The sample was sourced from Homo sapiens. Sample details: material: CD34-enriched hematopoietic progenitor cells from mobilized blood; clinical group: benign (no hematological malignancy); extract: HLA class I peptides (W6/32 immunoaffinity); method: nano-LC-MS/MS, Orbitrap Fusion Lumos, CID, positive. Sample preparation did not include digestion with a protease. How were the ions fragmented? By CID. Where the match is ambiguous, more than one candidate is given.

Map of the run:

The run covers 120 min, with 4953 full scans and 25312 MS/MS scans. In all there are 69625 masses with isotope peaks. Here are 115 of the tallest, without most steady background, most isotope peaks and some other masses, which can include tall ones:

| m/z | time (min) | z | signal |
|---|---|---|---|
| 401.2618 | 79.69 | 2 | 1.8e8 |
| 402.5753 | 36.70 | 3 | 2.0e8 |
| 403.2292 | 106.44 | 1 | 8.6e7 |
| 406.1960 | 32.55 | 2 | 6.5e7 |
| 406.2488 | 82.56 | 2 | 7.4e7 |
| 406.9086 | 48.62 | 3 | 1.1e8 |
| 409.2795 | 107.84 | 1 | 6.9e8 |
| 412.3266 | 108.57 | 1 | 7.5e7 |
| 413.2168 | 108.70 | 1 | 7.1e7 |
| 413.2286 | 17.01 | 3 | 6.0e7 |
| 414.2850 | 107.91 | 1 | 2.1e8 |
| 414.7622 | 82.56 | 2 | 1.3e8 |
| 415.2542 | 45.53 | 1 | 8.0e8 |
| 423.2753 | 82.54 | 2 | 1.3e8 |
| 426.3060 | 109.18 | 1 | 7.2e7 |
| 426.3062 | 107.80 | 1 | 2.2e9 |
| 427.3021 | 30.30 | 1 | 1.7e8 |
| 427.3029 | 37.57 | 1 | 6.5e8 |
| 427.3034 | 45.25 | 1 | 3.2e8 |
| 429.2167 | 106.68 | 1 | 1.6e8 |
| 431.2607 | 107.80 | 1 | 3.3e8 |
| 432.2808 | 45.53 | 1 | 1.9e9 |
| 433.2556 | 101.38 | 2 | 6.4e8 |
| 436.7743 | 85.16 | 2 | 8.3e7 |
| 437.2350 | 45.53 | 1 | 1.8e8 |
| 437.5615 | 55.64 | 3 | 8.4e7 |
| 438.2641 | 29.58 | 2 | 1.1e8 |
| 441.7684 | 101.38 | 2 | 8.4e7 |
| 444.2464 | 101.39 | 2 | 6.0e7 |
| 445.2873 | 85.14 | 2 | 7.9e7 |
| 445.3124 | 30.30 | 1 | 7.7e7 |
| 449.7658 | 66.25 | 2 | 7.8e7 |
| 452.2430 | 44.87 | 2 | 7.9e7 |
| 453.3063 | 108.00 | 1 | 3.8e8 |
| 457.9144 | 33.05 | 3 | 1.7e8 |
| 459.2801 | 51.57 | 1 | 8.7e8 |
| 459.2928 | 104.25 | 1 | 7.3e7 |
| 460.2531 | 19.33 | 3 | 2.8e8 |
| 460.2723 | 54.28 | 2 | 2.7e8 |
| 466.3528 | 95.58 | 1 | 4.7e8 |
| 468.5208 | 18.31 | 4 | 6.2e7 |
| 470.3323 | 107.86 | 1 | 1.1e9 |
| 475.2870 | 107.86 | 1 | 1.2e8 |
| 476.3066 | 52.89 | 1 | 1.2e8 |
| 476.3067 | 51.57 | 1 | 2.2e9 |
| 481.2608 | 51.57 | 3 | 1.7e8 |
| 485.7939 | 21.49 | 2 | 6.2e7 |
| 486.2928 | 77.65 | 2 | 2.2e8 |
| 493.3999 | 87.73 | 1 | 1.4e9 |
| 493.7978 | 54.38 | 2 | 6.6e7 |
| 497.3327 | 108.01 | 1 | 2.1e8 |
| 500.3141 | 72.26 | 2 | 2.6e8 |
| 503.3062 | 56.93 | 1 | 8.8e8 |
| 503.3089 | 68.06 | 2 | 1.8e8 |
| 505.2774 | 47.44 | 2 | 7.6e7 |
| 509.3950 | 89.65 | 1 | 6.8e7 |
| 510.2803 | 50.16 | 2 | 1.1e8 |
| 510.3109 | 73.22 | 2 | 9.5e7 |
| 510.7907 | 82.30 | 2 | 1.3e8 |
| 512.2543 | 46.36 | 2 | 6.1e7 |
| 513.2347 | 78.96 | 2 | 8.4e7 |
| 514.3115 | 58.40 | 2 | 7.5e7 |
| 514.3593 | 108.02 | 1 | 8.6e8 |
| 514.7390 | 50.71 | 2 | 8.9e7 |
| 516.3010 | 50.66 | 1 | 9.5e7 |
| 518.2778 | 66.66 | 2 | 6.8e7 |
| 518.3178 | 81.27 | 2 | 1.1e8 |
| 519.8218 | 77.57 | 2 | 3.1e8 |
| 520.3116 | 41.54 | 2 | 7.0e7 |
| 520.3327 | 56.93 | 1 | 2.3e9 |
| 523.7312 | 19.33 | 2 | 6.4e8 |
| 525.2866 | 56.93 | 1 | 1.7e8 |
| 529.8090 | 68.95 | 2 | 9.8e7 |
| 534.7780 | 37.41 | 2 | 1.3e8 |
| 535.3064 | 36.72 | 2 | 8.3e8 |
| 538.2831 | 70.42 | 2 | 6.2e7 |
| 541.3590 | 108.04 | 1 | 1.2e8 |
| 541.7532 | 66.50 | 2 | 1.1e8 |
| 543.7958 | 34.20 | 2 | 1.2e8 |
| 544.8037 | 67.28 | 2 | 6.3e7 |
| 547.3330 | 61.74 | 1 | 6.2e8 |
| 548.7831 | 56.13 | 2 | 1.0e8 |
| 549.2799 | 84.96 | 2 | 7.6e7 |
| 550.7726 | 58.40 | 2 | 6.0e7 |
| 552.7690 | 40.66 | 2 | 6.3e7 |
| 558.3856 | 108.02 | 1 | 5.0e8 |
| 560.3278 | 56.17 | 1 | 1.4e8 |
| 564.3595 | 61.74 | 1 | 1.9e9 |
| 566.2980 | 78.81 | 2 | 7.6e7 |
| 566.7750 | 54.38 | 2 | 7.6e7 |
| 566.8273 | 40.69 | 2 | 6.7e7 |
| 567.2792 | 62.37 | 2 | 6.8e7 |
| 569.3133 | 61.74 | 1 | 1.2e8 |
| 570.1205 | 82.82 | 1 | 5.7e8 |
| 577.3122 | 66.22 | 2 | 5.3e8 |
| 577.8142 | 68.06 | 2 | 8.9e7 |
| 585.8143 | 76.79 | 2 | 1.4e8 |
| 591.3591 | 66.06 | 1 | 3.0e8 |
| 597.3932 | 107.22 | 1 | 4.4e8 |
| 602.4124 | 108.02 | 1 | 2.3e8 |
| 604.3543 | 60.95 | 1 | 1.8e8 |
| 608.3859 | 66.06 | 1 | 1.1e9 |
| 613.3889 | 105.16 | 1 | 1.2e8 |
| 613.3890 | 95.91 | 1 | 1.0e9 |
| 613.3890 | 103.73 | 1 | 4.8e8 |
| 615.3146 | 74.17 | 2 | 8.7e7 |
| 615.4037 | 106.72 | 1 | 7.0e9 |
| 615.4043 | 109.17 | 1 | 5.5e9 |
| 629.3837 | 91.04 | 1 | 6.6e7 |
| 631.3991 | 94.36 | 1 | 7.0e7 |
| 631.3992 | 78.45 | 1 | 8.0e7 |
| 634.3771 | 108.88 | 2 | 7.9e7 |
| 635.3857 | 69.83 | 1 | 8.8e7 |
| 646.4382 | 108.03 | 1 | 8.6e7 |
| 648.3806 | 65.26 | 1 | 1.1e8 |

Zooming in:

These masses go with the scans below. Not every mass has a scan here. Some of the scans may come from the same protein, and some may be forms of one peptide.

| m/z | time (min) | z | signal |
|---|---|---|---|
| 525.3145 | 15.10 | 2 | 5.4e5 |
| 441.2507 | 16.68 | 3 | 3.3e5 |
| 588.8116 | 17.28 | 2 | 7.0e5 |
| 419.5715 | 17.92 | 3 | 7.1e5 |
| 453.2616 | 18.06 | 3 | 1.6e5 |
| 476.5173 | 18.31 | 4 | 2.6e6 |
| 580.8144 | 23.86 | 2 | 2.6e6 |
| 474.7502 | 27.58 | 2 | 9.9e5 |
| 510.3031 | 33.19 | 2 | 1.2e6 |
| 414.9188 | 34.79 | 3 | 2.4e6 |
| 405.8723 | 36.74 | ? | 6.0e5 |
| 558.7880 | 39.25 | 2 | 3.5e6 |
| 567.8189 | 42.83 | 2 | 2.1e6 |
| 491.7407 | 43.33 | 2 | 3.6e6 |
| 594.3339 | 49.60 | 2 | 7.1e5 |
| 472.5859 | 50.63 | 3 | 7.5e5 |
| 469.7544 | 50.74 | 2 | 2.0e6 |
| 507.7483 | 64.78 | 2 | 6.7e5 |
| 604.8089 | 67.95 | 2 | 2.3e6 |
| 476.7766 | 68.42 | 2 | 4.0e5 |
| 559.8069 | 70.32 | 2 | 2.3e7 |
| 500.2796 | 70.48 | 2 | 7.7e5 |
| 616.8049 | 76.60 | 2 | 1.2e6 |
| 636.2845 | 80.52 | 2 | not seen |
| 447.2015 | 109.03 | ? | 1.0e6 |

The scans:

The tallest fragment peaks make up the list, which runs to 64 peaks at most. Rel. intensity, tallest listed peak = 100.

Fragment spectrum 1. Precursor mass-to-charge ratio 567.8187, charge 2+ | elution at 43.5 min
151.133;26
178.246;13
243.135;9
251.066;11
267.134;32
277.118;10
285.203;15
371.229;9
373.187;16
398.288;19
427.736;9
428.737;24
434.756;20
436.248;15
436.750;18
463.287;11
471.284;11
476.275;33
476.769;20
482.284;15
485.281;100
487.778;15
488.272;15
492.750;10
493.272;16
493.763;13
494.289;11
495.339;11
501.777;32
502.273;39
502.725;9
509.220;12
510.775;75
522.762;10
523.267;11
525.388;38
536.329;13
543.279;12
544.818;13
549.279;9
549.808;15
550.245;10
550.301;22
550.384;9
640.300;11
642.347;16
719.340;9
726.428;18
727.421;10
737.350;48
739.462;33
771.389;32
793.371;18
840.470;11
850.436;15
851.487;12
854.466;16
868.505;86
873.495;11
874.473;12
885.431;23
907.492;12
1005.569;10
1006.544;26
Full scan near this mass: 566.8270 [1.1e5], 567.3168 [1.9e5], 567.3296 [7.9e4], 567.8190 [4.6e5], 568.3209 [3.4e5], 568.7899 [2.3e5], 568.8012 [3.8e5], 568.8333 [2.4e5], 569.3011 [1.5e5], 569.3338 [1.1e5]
Peptide call: KRLPPFETF
Reliability: confident
Ion assignments:
y2+ 267.134
b2+ 285.203
b3+ 398.288
b7++ 434.756
b8-H2O++ 476.275
b8-NH3++ 476.769
b8++ 485.281
b4+ 495.339
y5+ 640.300
y6-H2O+ 719.340
y6+ 737.350
b6+ 739.462
y7+ 850.436
b7+ 868.505
y8+ 1006.544

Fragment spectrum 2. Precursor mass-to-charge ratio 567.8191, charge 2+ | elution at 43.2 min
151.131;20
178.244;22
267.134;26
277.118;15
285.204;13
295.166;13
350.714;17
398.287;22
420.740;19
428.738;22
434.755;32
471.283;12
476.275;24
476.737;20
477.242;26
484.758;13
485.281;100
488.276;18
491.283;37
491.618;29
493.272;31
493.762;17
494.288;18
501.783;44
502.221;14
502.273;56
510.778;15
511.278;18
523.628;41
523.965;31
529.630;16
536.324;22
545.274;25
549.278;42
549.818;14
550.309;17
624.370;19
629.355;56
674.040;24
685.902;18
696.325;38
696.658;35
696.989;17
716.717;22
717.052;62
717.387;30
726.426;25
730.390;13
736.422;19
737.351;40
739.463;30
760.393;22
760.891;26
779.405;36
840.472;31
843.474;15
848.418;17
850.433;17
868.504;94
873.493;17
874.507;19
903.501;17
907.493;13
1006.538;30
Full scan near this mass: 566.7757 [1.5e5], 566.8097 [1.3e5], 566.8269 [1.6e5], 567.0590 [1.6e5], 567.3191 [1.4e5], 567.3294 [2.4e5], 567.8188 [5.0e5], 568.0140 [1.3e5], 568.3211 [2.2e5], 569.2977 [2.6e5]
Same precursor as scan 1 and at about the same time. Recurring here: that scan's b6+, b7+, b7++, b8++, y2+, y6+, y7+ and y8+.
Peptide call: KRLPPFETF
Reliability: confident
Ion assignments:
y2+ 267.134
b2+ 285.204
b3+ 398.287
b7++ 434.755
b8-H2O++ 476.275
b8++ 485.281
y6+ 737.351
b6+ 739.463
y7+ 850.433
b7+ 868.504
y8+ 1006.538

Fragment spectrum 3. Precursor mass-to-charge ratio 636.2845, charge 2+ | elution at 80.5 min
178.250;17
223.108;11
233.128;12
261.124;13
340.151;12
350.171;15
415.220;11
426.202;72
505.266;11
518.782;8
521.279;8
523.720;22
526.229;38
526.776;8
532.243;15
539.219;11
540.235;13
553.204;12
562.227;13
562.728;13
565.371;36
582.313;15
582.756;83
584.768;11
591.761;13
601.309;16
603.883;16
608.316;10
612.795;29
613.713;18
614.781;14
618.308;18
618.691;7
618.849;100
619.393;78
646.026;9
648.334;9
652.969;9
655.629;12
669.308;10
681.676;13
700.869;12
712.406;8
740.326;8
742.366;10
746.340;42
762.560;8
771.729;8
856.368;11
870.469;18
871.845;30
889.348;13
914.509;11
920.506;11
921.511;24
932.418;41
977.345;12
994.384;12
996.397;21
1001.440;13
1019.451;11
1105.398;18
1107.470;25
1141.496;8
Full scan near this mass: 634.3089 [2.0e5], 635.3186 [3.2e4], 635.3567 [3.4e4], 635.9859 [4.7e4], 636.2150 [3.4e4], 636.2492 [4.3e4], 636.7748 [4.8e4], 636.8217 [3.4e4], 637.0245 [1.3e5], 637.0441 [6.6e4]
Peptide call: TLMGEDVWSYA
Reliability: probable
Ion assignments:
y3+ 340.151
y4+ 526.229
b5+ 532.243
y6+ 740.326
b7+ 746.340
b8+ 932.418
b9-H2O+ 1001.440
b9+ 1019.451

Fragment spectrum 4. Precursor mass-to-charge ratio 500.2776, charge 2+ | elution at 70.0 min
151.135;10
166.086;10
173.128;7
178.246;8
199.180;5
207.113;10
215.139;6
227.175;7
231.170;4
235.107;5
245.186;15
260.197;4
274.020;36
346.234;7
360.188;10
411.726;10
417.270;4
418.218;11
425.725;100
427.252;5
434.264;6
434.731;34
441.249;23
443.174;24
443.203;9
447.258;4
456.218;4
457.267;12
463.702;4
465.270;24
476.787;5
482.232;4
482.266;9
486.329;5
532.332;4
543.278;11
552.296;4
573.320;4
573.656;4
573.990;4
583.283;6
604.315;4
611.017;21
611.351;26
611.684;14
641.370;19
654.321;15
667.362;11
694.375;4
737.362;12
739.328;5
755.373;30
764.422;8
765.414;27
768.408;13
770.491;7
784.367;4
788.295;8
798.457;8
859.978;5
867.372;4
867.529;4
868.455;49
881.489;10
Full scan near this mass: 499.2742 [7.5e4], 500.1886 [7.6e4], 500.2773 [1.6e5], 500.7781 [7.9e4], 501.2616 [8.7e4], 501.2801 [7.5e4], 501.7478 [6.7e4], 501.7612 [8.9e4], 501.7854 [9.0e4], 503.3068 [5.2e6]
Peptide call: [-17.0265]-QRSDIATLL
Reliability: probable
Ion assignments:
y2-H2O+ 227.175
y2+ 245.186
y3+ 346.234
y4+ 417.270
b8-H2O++ 425.725
b8++ 434.731
b5+ 583.283
b6+ 654.321
b7-H2O+ 737.362
b7+ 755.373
b8+ 868.455

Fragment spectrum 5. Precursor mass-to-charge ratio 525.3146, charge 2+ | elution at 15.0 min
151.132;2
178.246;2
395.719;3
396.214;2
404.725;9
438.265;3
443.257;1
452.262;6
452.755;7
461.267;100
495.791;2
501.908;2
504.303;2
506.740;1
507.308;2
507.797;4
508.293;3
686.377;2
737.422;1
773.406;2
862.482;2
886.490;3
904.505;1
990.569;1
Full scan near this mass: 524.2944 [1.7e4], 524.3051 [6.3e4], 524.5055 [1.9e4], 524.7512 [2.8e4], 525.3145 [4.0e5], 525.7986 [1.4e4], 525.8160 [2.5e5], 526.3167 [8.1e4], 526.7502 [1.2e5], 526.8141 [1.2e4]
Peptide call: RRYLNSLK
Reliability: confident
Ion assignments:
b6++ 395.719
y7-H2O++ 438.265
y4-H2O+ 443.257
b7++ 452.262
y4+ 461.267
b5-NH3+ 686.377
y6+ 737.422
b6-NH3+ 773.406
b7-NH3+ 886.490

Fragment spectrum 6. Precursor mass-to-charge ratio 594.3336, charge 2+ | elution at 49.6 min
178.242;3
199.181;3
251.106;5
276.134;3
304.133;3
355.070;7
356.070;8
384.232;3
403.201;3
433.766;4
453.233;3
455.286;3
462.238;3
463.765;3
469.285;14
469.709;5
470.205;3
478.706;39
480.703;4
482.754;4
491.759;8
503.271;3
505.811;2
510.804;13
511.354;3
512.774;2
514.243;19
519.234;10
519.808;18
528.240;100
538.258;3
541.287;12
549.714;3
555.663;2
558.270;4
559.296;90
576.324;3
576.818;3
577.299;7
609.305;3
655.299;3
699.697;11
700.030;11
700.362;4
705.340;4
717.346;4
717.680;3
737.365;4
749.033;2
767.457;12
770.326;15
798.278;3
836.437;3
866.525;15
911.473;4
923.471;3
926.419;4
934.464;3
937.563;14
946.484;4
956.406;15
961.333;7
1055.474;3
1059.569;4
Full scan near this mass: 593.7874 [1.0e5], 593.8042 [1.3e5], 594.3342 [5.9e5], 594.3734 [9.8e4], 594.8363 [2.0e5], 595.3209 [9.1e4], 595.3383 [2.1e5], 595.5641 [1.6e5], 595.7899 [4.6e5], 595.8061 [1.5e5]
Peptide call: KLLQFHVATM
Reliability: confident
Ion assignments:
y2+ 251.106
y3-H2O+ 304.133
b6++ 384.232
y4-H2O+ 403.201
b7++ 433.766
b8++ 469.285
b9-H2O++ 510.804
b9++ 519.808
y5+ 558.270
y6+ 705.340
b6+ 767.457
b7+ 866.525
b8+ 937.563
y8+ 946.484
y9+ 1059.569
Further peaks fit a co-eluting peptide: HRTEMDWVL, charge 2, m/z 593.79; its peaks: b5+ 655.299, b6+ 770.326, b7+ 956.406, b8+ 1055.474

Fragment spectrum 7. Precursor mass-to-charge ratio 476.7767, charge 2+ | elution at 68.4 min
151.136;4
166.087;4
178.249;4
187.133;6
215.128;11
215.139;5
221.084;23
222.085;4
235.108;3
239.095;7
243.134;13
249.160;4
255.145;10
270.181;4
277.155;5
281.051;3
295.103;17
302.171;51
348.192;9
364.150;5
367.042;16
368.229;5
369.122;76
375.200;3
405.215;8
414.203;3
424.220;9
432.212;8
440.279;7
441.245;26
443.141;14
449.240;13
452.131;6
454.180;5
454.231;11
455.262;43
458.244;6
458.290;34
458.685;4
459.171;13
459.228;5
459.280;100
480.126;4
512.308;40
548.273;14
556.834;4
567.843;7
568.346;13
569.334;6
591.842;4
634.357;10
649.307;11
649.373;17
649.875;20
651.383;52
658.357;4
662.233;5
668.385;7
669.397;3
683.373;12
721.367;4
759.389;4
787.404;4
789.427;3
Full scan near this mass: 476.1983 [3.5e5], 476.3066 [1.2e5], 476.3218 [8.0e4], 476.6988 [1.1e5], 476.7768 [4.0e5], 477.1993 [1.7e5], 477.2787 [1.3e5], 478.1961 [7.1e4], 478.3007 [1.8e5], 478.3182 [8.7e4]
Peptide call: GLVGNPLPSV
Reliability: probable
Ion assignments:
b3+ 270.181
y3+ 302.171
b5-NH3+ 424.220
b5+ 441.245
y5+ 512.308
b7-NH3+ 634.357
b7+ 651.383
y7+ 683.373

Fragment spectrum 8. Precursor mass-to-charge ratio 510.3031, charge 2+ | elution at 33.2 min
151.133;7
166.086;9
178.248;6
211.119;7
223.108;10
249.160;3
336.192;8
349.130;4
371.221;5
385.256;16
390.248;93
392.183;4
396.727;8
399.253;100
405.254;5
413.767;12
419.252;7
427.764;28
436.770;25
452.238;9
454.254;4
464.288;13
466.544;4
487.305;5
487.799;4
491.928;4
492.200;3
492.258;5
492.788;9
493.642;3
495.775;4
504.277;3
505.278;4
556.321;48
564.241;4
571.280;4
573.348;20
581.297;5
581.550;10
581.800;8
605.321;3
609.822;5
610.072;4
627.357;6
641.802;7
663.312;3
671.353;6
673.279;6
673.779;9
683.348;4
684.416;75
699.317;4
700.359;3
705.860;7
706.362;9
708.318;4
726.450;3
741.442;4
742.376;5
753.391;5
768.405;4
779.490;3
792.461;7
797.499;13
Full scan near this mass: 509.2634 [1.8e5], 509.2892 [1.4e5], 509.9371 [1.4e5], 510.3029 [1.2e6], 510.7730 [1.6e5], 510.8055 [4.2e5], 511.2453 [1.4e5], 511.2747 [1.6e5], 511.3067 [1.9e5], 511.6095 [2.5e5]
Peptide call: ARSLQKLGF
Reliability: confident
Ion assignments:
y1+ 166.086
b2-NH3+ 211.119
y2+ 223.108
y3+ 336.192
b7-H2O++ 390.248
b7++ 399.253
b8-NH3++ 419.252
b8++ 427.764
y4+ 464.288
b5+ 556.321
b6+ 684.416
b7-H2O+ 779.490
y7+ 792.461
b7+ 797.499

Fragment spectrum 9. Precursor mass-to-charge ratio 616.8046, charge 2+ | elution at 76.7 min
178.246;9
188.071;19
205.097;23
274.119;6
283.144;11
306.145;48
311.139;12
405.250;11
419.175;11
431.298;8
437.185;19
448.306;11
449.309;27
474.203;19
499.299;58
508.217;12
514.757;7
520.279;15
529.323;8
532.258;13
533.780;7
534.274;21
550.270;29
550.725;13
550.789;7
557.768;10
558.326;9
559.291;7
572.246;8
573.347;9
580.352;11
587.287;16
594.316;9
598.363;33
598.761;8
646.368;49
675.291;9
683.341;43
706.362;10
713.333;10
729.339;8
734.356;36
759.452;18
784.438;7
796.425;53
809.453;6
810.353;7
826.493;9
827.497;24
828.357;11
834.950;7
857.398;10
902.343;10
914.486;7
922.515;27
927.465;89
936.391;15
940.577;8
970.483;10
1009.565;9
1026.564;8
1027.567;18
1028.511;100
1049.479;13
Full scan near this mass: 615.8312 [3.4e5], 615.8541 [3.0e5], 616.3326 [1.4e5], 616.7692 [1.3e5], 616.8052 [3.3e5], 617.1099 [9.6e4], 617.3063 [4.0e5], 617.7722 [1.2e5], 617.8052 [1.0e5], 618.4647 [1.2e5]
Peptide call: KYIDYLMTW
Reliability: confident
Ion assignments:
y1+ 205.097
y2+ 306.145
b3+ 405.250
y3-H2O+ 419.175
y3+ 437.185
b8++ 514.757
b4+ 520.279
y4-H2O+ 532.258
y4+ 550.270
b5+ 683.341
y5+ 713.333
b6+ 796.425
y6-H2O+ 810.353
y6+ 828.357
b7+ 927.465
b8+ 1028.511

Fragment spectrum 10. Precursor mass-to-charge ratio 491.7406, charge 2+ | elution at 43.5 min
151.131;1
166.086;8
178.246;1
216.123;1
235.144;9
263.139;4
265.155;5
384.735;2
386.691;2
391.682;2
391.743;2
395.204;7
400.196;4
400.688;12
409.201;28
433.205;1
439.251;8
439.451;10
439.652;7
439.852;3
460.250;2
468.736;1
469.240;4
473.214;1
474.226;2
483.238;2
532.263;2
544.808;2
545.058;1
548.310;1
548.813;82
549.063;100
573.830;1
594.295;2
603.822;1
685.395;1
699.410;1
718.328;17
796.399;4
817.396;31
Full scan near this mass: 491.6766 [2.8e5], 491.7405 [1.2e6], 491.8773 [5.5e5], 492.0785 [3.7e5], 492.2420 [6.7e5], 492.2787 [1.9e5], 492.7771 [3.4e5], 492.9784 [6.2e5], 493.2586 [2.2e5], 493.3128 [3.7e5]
Peptide call: GRGNFGEVF
Reliability: probable
Ion assignments:
y1+ 166.086
y2+ 265.155
b8-H2O++ 400.196
b8-NH3++ 400.688
b8++ 409.201
y4-H2O+ 433.205
b5+ 532.263
b7+ 718.328
b8+ 817.396

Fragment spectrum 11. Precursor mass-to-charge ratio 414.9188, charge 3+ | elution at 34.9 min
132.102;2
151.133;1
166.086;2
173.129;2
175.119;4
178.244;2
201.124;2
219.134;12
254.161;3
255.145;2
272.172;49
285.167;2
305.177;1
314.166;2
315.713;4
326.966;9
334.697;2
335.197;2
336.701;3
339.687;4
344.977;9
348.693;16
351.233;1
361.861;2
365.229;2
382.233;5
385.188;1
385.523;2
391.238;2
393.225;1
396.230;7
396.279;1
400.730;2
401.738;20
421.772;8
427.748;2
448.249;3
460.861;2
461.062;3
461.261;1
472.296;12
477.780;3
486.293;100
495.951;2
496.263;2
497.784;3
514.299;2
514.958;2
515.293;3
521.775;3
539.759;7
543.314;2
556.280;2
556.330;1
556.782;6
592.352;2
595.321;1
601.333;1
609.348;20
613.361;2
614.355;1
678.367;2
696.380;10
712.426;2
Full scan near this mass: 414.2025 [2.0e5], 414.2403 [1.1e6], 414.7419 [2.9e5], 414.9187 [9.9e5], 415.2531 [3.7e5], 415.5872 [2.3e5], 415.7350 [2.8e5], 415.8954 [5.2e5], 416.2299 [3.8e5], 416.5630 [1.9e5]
Peptide call: unidentified
Seems to contain ions of: GRAPGGLSL, charge 2, m/z 414.24; its peaks: y1+ 132.102, y2+ 219.134, b3+ 285.167, b6+ 496.263, y6+ 543.314, b7+ 609.348, y7+ 614.355, b8+ 696.380

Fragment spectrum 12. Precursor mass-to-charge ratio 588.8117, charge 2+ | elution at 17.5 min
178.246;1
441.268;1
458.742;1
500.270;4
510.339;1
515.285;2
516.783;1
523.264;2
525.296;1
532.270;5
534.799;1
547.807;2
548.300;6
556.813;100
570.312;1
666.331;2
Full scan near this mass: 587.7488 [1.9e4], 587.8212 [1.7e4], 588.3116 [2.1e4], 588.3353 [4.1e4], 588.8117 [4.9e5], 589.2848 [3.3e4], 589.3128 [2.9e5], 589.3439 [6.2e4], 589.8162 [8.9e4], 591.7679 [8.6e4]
Peptide call: RRQEM[+15.9949]VTQL
Reliability: probable
Ion assignments:
b3+ 441.268
b8++ 523.264
precursor-CH4SO++ 556.813
b4+ 570.312

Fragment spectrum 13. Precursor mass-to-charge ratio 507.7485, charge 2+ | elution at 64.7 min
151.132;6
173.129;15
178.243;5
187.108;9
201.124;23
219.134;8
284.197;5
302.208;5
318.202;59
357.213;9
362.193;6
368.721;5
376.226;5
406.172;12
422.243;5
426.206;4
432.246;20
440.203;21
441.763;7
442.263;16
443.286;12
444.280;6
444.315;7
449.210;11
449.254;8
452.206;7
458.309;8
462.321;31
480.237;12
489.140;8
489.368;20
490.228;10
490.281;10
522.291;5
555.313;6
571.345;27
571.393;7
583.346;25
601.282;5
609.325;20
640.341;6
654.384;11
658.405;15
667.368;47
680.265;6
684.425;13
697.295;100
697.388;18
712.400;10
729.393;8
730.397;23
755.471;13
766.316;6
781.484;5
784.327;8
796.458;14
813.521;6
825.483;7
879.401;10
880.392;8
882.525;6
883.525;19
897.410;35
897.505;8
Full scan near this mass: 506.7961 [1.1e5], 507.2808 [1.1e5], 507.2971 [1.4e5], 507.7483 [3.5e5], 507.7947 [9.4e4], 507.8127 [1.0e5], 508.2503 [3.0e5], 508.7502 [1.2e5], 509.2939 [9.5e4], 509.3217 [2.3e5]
Peptide call: NYQSGFSLV
Reliability: confident
Ion assignments:
y3+ 318.202
b3+ 406.172
y5+ 522.291
y6+ 609.325
b6-NH3+ 680.265
b6+ 697.295
b7-H2O+ 766.316
b7+ 784.327
b8-H2O+ 879.401
b8-NH3+ 880.392
b8+ 897.410

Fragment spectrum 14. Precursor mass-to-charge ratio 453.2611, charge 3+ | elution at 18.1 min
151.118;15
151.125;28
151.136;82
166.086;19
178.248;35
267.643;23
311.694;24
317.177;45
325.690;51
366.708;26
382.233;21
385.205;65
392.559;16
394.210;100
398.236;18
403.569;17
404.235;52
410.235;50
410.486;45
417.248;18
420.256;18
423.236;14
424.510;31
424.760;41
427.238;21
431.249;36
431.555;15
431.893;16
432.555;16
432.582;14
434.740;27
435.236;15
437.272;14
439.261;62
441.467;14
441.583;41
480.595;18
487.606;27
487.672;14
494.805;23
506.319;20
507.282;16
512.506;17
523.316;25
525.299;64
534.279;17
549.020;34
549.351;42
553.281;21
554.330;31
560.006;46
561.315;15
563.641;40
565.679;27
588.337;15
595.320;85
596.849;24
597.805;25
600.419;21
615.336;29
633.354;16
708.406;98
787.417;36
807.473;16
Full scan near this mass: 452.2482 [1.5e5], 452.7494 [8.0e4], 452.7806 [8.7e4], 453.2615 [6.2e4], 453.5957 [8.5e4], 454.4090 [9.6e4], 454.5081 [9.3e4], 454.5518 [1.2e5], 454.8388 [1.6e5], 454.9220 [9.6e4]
Peptide call: KRHEVLTRTAF
Reliability: confident
Ion assignments:
y1+ 166.086
b4-NH3++ 267.643
b5-NH3++ 317.177
b5++ 325.690
b6++ 382.233
y7++ 404.235
b4-NH3+ 534.279
b10-NH3++ 588.337
y5+ 595.320
b10++ 596.849
y10++ 615.336
y6+ 708.406
y7+ 807.473

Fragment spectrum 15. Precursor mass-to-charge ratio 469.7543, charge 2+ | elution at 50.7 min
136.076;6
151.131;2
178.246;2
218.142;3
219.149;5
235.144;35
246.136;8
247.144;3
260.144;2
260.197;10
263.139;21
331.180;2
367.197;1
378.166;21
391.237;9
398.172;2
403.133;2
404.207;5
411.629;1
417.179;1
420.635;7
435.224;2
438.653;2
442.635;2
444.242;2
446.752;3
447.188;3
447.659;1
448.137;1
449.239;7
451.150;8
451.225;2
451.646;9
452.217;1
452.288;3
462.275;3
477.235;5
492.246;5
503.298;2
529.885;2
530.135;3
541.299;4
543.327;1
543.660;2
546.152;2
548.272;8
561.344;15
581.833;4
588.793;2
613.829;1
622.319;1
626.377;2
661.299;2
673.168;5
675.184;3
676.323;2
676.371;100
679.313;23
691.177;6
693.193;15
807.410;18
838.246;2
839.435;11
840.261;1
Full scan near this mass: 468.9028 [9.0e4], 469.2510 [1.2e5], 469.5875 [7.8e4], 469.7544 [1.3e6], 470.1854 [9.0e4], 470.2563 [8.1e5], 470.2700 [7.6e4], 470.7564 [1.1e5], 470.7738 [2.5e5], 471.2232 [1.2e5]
Peptide call: VYDVAMKL
Reliability: confident
Ion assignments:
Y immonium 136.076
a2+ 235.144
int MK 260.144
y2+ 260.197
b2+ 263.139
int AMK 331.180
b3+ 378.166
y3+ 391.237
b7++ 404.207
int DVAM 417.179
a4+ 449.239
y4+ 462.275
b4+ 477.235
b5+ 548.272
y5+ 561.344
b6-H2O+ 661.299
y6+ 676.371
b6+ 679.313
b7+ 807.410
y7+ 839.435

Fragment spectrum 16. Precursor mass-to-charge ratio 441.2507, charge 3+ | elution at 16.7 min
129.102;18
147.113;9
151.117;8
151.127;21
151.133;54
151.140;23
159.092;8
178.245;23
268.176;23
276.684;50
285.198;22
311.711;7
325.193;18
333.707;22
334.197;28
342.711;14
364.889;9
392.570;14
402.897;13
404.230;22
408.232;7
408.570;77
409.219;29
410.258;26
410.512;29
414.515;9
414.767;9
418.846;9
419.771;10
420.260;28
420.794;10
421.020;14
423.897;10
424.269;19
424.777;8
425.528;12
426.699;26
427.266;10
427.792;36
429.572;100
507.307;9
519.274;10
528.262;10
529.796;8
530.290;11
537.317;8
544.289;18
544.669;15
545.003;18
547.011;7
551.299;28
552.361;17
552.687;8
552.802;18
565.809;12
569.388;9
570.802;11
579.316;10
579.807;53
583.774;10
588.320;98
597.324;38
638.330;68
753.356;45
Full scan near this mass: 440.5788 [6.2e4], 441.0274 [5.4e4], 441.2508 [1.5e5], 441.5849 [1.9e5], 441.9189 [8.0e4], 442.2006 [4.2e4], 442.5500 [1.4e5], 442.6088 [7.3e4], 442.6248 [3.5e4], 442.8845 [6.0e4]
Peptide call: KRVGKDSFWAK
Reliability: confident
Ion assignments:
y1-H2O+ 129.102
y1+ 147.113
W immonium 159.092
b2-NH3+ 268.176
b5-NH3++ 276.684
b6-H2O++ 333.707
b6-NH3++ 334.197
b6++ 342.711
y3+ 404.230
b4-NH3+ 424.269
y9++ 519.274
b9-NH3++ 544.289
y4+ 551.299
b5-NH3+ 552.361
b9++ 552.802
b5+ 569.388
b10-H2O++ 579.316
b10-NH3++ 579.807
b10++ 588.320
y10++ 597.324
y5+ 638.330
y6+ 753.356

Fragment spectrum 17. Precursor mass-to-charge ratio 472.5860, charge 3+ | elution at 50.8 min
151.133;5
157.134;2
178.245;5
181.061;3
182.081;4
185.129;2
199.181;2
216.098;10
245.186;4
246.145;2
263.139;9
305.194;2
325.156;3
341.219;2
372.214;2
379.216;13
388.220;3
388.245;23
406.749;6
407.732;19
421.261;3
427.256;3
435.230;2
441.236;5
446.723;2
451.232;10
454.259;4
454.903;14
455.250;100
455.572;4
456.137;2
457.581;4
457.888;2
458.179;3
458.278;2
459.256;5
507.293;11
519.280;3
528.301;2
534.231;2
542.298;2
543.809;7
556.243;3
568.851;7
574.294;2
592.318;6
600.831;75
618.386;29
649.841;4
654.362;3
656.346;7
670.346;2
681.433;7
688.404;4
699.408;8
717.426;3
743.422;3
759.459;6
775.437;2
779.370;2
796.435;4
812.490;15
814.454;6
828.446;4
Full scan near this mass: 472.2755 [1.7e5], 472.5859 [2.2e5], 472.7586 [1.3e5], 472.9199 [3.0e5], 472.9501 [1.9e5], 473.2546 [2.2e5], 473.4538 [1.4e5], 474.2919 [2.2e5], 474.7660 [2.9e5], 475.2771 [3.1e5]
Peptide call: SQNYRLFFKNV
Reliability: confident
Ion assignments:
b2+ 216.098
b5++ 325.156
b7-NH3++ 446.723
y4+ 507.293
y8++ 543.809
y9-NH3++ 592.318
y9++ 600.831
b10++ 649.841
y5+ 654.362
y10-NH3++ 656.346

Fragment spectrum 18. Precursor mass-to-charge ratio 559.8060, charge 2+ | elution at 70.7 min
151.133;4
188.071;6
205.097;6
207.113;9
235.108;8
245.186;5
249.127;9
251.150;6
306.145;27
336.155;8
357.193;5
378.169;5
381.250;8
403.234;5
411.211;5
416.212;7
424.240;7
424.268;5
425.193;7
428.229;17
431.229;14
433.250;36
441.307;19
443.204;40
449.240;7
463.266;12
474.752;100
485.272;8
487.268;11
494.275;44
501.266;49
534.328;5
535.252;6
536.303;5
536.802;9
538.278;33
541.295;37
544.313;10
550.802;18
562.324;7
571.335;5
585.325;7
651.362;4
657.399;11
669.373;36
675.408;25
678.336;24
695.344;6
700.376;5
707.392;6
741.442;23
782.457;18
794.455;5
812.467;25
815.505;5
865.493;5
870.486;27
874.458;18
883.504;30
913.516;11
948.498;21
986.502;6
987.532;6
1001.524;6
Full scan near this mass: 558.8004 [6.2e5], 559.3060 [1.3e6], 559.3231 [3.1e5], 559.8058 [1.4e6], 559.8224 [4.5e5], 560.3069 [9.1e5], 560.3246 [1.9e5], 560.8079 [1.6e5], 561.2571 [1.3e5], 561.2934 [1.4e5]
Peptide call: GLPRFGIEMV
Reliability: confident
Ion assignments:
y2+ 249.127
y3+ 378.169
b4+ 424.268
y8++ 474.752
b9++ 501.266
precursor-H2O++ 550.802
b5+ 571.335
y6+ 695.344
int PRFGIE 700.376
b7+ 741.442
b8+ 870.486
y8+ 948.498
b9+ 1001.524
Further peaks fit a co-eluting peptide: AYTLLLHTW, charge 2, m/z 559.31; its peaks: y1+ 205.097, b2+ 235.108, y2+ 306.145, b3+ 336.155, y3+ 443.204, b4+ 449.240, b5+ 562.324, y5+ 669.373, b6+ 675.408, y6+ 782.457, b7+ 812.467, y7+ 883.504, b8+ 913.516

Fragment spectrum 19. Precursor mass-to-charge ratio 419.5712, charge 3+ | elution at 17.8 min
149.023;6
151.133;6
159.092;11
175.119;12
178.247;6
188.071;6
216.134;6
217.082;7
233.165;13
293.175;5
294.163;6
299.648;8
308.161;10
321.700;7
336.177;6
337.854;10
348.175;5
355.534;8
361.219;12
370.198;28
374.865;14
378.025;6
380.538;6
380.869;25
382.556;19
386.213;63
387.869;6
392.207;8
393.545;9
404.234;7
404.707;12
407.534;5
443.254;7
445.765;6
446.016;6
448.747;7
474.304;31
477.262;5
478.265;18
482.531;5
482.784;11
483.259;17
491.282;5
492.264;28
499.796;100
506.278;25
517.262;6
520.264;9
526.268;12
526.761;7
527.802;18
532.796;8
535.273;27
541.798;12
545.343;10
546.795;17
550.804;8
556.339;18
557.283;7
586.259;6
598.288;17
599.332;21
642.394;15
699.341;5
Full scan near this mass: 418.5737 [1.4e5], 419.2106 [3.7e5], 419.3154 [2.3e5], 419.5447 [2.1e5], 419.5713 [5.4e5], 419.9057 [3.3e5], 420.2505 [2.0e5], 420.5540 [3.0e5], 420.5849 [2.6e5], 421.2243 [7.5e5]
Peptide call: RRMGNPALSVR
Reliability: confident
Ion assignments:
y1+ 175.119
b5-NH3++ 299.648
b5++ 308.161
y6++ 321.700
b6-NH3++ 348.175
y3+ 361.219
b7++ 392.207
b8++ 448.747
y4+ 474.304
b4-H2O+ 483.259
b9++ 492.264
b10-H2O++ 532.796
b10++ 541.798
y5+ 545.343
y10++ 550.804
b5-NH3+ 598.288
y6+ 642.394

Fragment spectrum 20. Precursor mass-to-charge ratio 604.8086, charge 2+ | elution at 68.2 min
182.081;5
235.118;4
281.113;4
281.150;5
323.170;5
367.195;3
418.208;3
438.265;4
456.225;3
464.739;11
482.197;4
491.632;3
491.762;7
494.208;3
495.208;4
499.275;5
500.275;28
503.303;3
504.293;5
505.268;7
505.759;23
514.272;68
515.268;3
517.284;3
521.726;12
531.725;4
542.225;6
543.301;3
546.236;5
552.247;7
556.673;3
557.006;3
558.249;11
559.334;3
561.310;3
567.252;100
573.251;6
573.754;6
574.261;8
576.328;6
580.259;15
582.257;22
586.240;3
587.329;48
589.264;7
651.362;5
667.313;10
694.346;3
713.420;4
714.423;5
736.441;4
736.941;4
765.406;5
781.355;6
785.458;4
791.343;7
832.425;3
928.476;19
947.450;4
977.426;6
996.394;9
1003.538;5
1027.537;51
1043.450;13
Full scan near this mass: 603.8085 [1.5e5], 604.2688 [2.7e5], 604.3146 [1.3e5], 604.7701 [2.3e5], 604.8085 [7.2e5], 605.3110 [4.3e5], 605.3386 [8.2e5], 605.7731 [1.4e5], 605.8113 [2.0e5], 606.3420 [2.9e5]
Peptide call: SRFIFNYVY
Reliability: confident
Ion assignments:
y1+ 182.081
y2+ 281.150
b7-NH3++ 456.225
b7++ 464.739
b4+ 504.293
b8-H2O++ 505.268
b8-NH3++ 505.759
b8++ 514.272
b5+ 651.362
b6+ 765.406
b7+ 928.476
b8+ 1027.537

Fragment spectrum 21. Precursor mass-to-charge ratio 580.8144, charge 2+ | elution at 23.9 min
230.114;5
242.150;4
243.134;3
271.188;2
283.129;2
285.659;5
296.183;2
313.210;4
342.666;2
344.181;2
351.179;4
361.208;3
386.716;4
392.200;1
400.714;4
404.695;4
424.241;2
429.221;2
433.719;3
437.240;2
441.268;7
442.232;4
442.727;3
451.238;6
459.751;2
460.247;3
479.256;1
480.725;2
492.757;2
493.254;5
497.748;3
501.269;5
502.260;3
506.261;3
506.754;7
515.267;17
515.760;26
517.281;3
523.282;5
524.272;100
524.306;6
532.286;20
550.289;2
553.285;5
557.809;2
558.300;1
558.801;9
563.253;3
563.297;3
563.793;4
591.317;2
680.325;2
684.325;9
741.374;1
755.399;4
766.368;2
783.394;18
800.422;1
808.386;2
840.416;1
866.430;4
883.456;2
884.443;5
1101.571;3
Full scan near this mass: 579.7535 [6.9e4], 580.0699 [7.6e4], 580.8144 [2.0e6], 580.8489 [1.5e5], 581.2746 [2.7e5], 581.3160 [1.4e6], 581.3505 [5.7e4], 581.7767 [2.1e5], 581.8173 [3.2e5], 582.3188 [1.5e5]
Peptide call: RRQEMVTQL
Reliability: confident
Ion assignments:
y2-H2O+ 242.150
y2-NH3+ 243.134
b4++ 285.659
b2-NH3+ 296.183
b2+ 313.210
b5-NH3++ 342.666
y3-NH3+ 344.181
b5++ 351.179
y3+ 361.208
b6-NH3++ 392.200
b6++ 400.714
b3-NH3+ 424.241
b3+ 441.268
b7-H2O++ 442.232
b7-NH3++ 442.727
b7++ 451.238
b8-H2O++ 506.261
b8-NH3++ 506.754
b8++ 515.267
b4-NH3+ 553.285
y5+ 591.317
b5-NH3+ 684.325
b6-NH3+ 783.394
b6+ 800.422
b7-H2O+ 883.456
b7-NH3+ 884.443

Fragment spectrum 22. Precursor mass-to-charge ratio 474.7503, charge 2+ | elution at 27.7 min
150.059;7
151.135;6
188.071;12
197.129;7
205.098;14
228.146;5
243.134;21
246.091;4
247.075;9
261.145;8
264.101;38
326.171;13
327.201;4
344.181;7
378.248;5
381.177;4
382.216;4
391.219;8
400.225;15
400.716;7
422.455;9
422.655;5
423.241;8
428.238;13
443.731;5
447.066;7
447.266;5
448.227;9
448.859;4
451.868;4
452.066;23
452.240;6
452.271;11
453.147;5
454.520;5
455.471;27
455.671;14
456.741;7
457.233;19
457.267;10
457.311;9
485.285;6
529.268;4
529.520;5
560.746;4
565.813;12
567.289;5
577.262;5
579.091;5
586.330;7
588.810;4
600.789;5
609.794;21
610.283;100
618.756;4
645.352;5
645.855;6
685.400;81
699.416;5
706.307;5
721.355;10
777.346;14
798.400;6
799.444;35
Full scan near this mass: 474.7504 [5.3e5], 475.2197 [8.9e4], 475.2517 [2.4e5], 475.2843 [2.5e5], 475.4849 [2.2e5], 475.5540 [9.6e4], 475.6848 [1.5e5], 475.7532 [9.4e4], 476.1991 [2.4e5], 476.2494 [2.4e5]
Peptide call: ARIGSTVNM
Reliability: confident
Ion assignments:
y1+ 150.059
b2+ 228.146
y2-H2O+ 246.091
y2-NH3+ 247.075
y2+ 264.101
b8-H2O++ 391.219
b8++ 400.225
b5+ 485.285
b6+ 586.330
b7+ 685.400
y7+ 721.355
b8+ 799.444
Further peaks fit a co-eluting peptide: GLAEDSPKM, charge 2, m/z 474.23; its peaks: y5+ 577.262, y6+ 706.307, y7+ 777.346, b8+ 798.400

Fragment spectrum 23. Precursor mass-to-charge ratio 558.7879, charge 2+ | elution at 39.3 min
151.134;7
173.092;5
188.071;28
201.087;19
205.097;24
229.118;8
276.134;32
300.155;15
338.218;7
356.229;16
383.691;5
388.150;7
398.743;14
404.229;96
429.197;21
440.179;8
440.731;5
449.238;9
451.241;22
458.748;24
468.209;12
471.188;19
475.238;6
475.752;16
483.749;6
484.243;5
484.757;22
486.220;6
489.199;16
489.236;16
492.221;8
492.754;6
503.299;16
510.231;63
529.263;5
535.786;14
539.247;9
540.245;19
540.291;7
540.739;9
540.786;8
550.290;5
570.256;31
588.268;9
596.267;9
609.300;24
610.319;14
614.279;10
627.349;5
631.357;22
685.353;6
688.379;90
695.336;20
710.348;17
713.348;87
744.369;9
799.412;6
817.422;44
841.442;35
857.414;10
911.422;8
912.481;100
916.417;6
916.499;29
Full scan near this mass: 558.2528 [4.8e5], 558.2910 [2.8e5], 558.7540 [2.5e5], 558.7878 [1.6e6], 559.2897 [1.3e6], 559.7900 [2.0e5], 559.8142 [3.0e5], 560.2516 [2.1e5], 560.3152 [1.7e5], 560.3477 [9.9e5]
Peptide call: AEVEGAGVKAW
Reliability: confident
Ion assignments:
a2+ 173.092
b2+ 201.087
y1+ 205.097
int EV 229.118
y2+ 276.134
b3+ 300.155
int AGVK 356.229
y3+ 404.229
b4+ 429.197
y9++ 458.748
b5-H2O+ 468.209
b5+ 486.220
y4+ 503.299
b6-H2O+ 539.247
b7-H2O+ 596.267
b7+ 614.279
y6+ 631.357
a8+ 685.353
y7+ 688.379
b8-H2O+ 695.336
b8+ 713.348
y8-H2O+ 799.412
y8+ 817.422
b9+ 841.442
b10+ 912.481
Further peaks fit a co-eluting peptide: EEFTVRDGY, charge 2, m/z 558.25; its peaks: y4+ 510.231, y5+ 609.300, y6+ 710.348, y7+ 857.414

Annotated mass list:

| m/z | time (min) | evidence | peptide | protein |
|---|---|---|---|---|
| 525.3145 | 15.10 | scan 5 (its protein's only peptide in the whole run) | RRYLNSLK | FGD2 (rests on one peptide) |
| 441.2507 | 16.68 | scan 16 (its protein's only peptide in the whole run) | KRVGKDSFWAK | DBNL (rests on one peptide) |
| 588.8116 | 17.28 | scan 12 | RRQEM[+15.9949]VTQL | FES |
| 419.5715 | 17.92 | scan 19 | RRMGNPALSVR | TRAPPC9 |
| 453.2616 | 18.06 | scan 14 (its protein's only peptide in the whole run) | KRHEVLTRTAF | RABL3 (rests on one peptide) |
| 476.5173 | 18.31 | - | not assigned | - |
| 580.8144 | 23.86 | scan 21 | RRQEMVTQL | FES |
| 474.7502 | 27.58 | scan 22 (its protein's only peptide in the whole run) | ARIGSTVNM | MFSD1 (rests on one peptide) |
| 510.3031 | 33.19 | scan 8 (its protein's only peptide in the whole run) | ARSLQKLGF | TBPL1 (rests on one peptide) |
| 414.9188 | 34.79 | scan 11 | not assigned | - |
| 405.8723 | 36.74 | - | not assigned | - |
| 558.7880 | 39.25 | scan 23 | AEVEGAGVKAW | ARRDC1 |
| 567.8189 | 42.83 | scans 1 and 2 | KRLPPFETF | SUZ12 |
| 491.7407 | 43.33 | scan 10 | GRGNFGEVF | FES |
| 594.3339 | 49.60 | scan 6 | KLLQFHVATM | POLR2A |
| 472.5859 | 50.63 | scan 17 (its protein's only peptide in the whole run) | SQNYRLFFKNV | PPA2 (rests on one peptide) |
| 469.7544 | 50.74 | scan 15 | VYDVAMKL | VCPIP1 |
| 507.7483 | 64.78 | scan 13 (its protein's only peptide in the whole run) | NYQSGFSLV | FMNL1 (rests on one peptide) |
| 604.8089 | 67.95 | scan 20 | SRFIFNYVY | SUZ12 |
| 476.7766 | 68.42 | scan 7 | GLVGNPLPSV | HEATR1 |
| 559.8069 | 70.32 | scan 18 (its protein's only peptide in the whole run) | GLPRFGIEMV | ZNF106 (rests on one peptide) |
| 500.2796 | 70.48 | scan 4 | [-17.0265]-QRSDIATLL | USP15 |
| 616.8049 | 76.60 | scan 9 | KYIDYLMTW | MOB1A (or a close relative) |
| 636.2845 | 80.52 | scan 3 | TLMGEDVWSYA | VCPIP1 |
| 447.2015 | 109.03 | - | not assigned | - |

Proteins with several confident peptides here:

- Scans 1, 2 and 20: 2 peptides of Polycomb protein SUZ12 (SUZ12, Q15022). These scans cover residues 341-349 and 472-480 of its 739 residues.
- Scans 3 and 15: 2 peptides of Deubiquitinating protein VCPIP1 (VCPIP1, Q96JH7). These scans cover residues 622-629 and 901-911 of its 1222 residues.
- Scans 10, 12 and 21: 2 peptides of Tyrosine-protein kinase Fes/Fps (FES, P07332). These scans cover residues 326-334 and 568-576 of its 822 residues.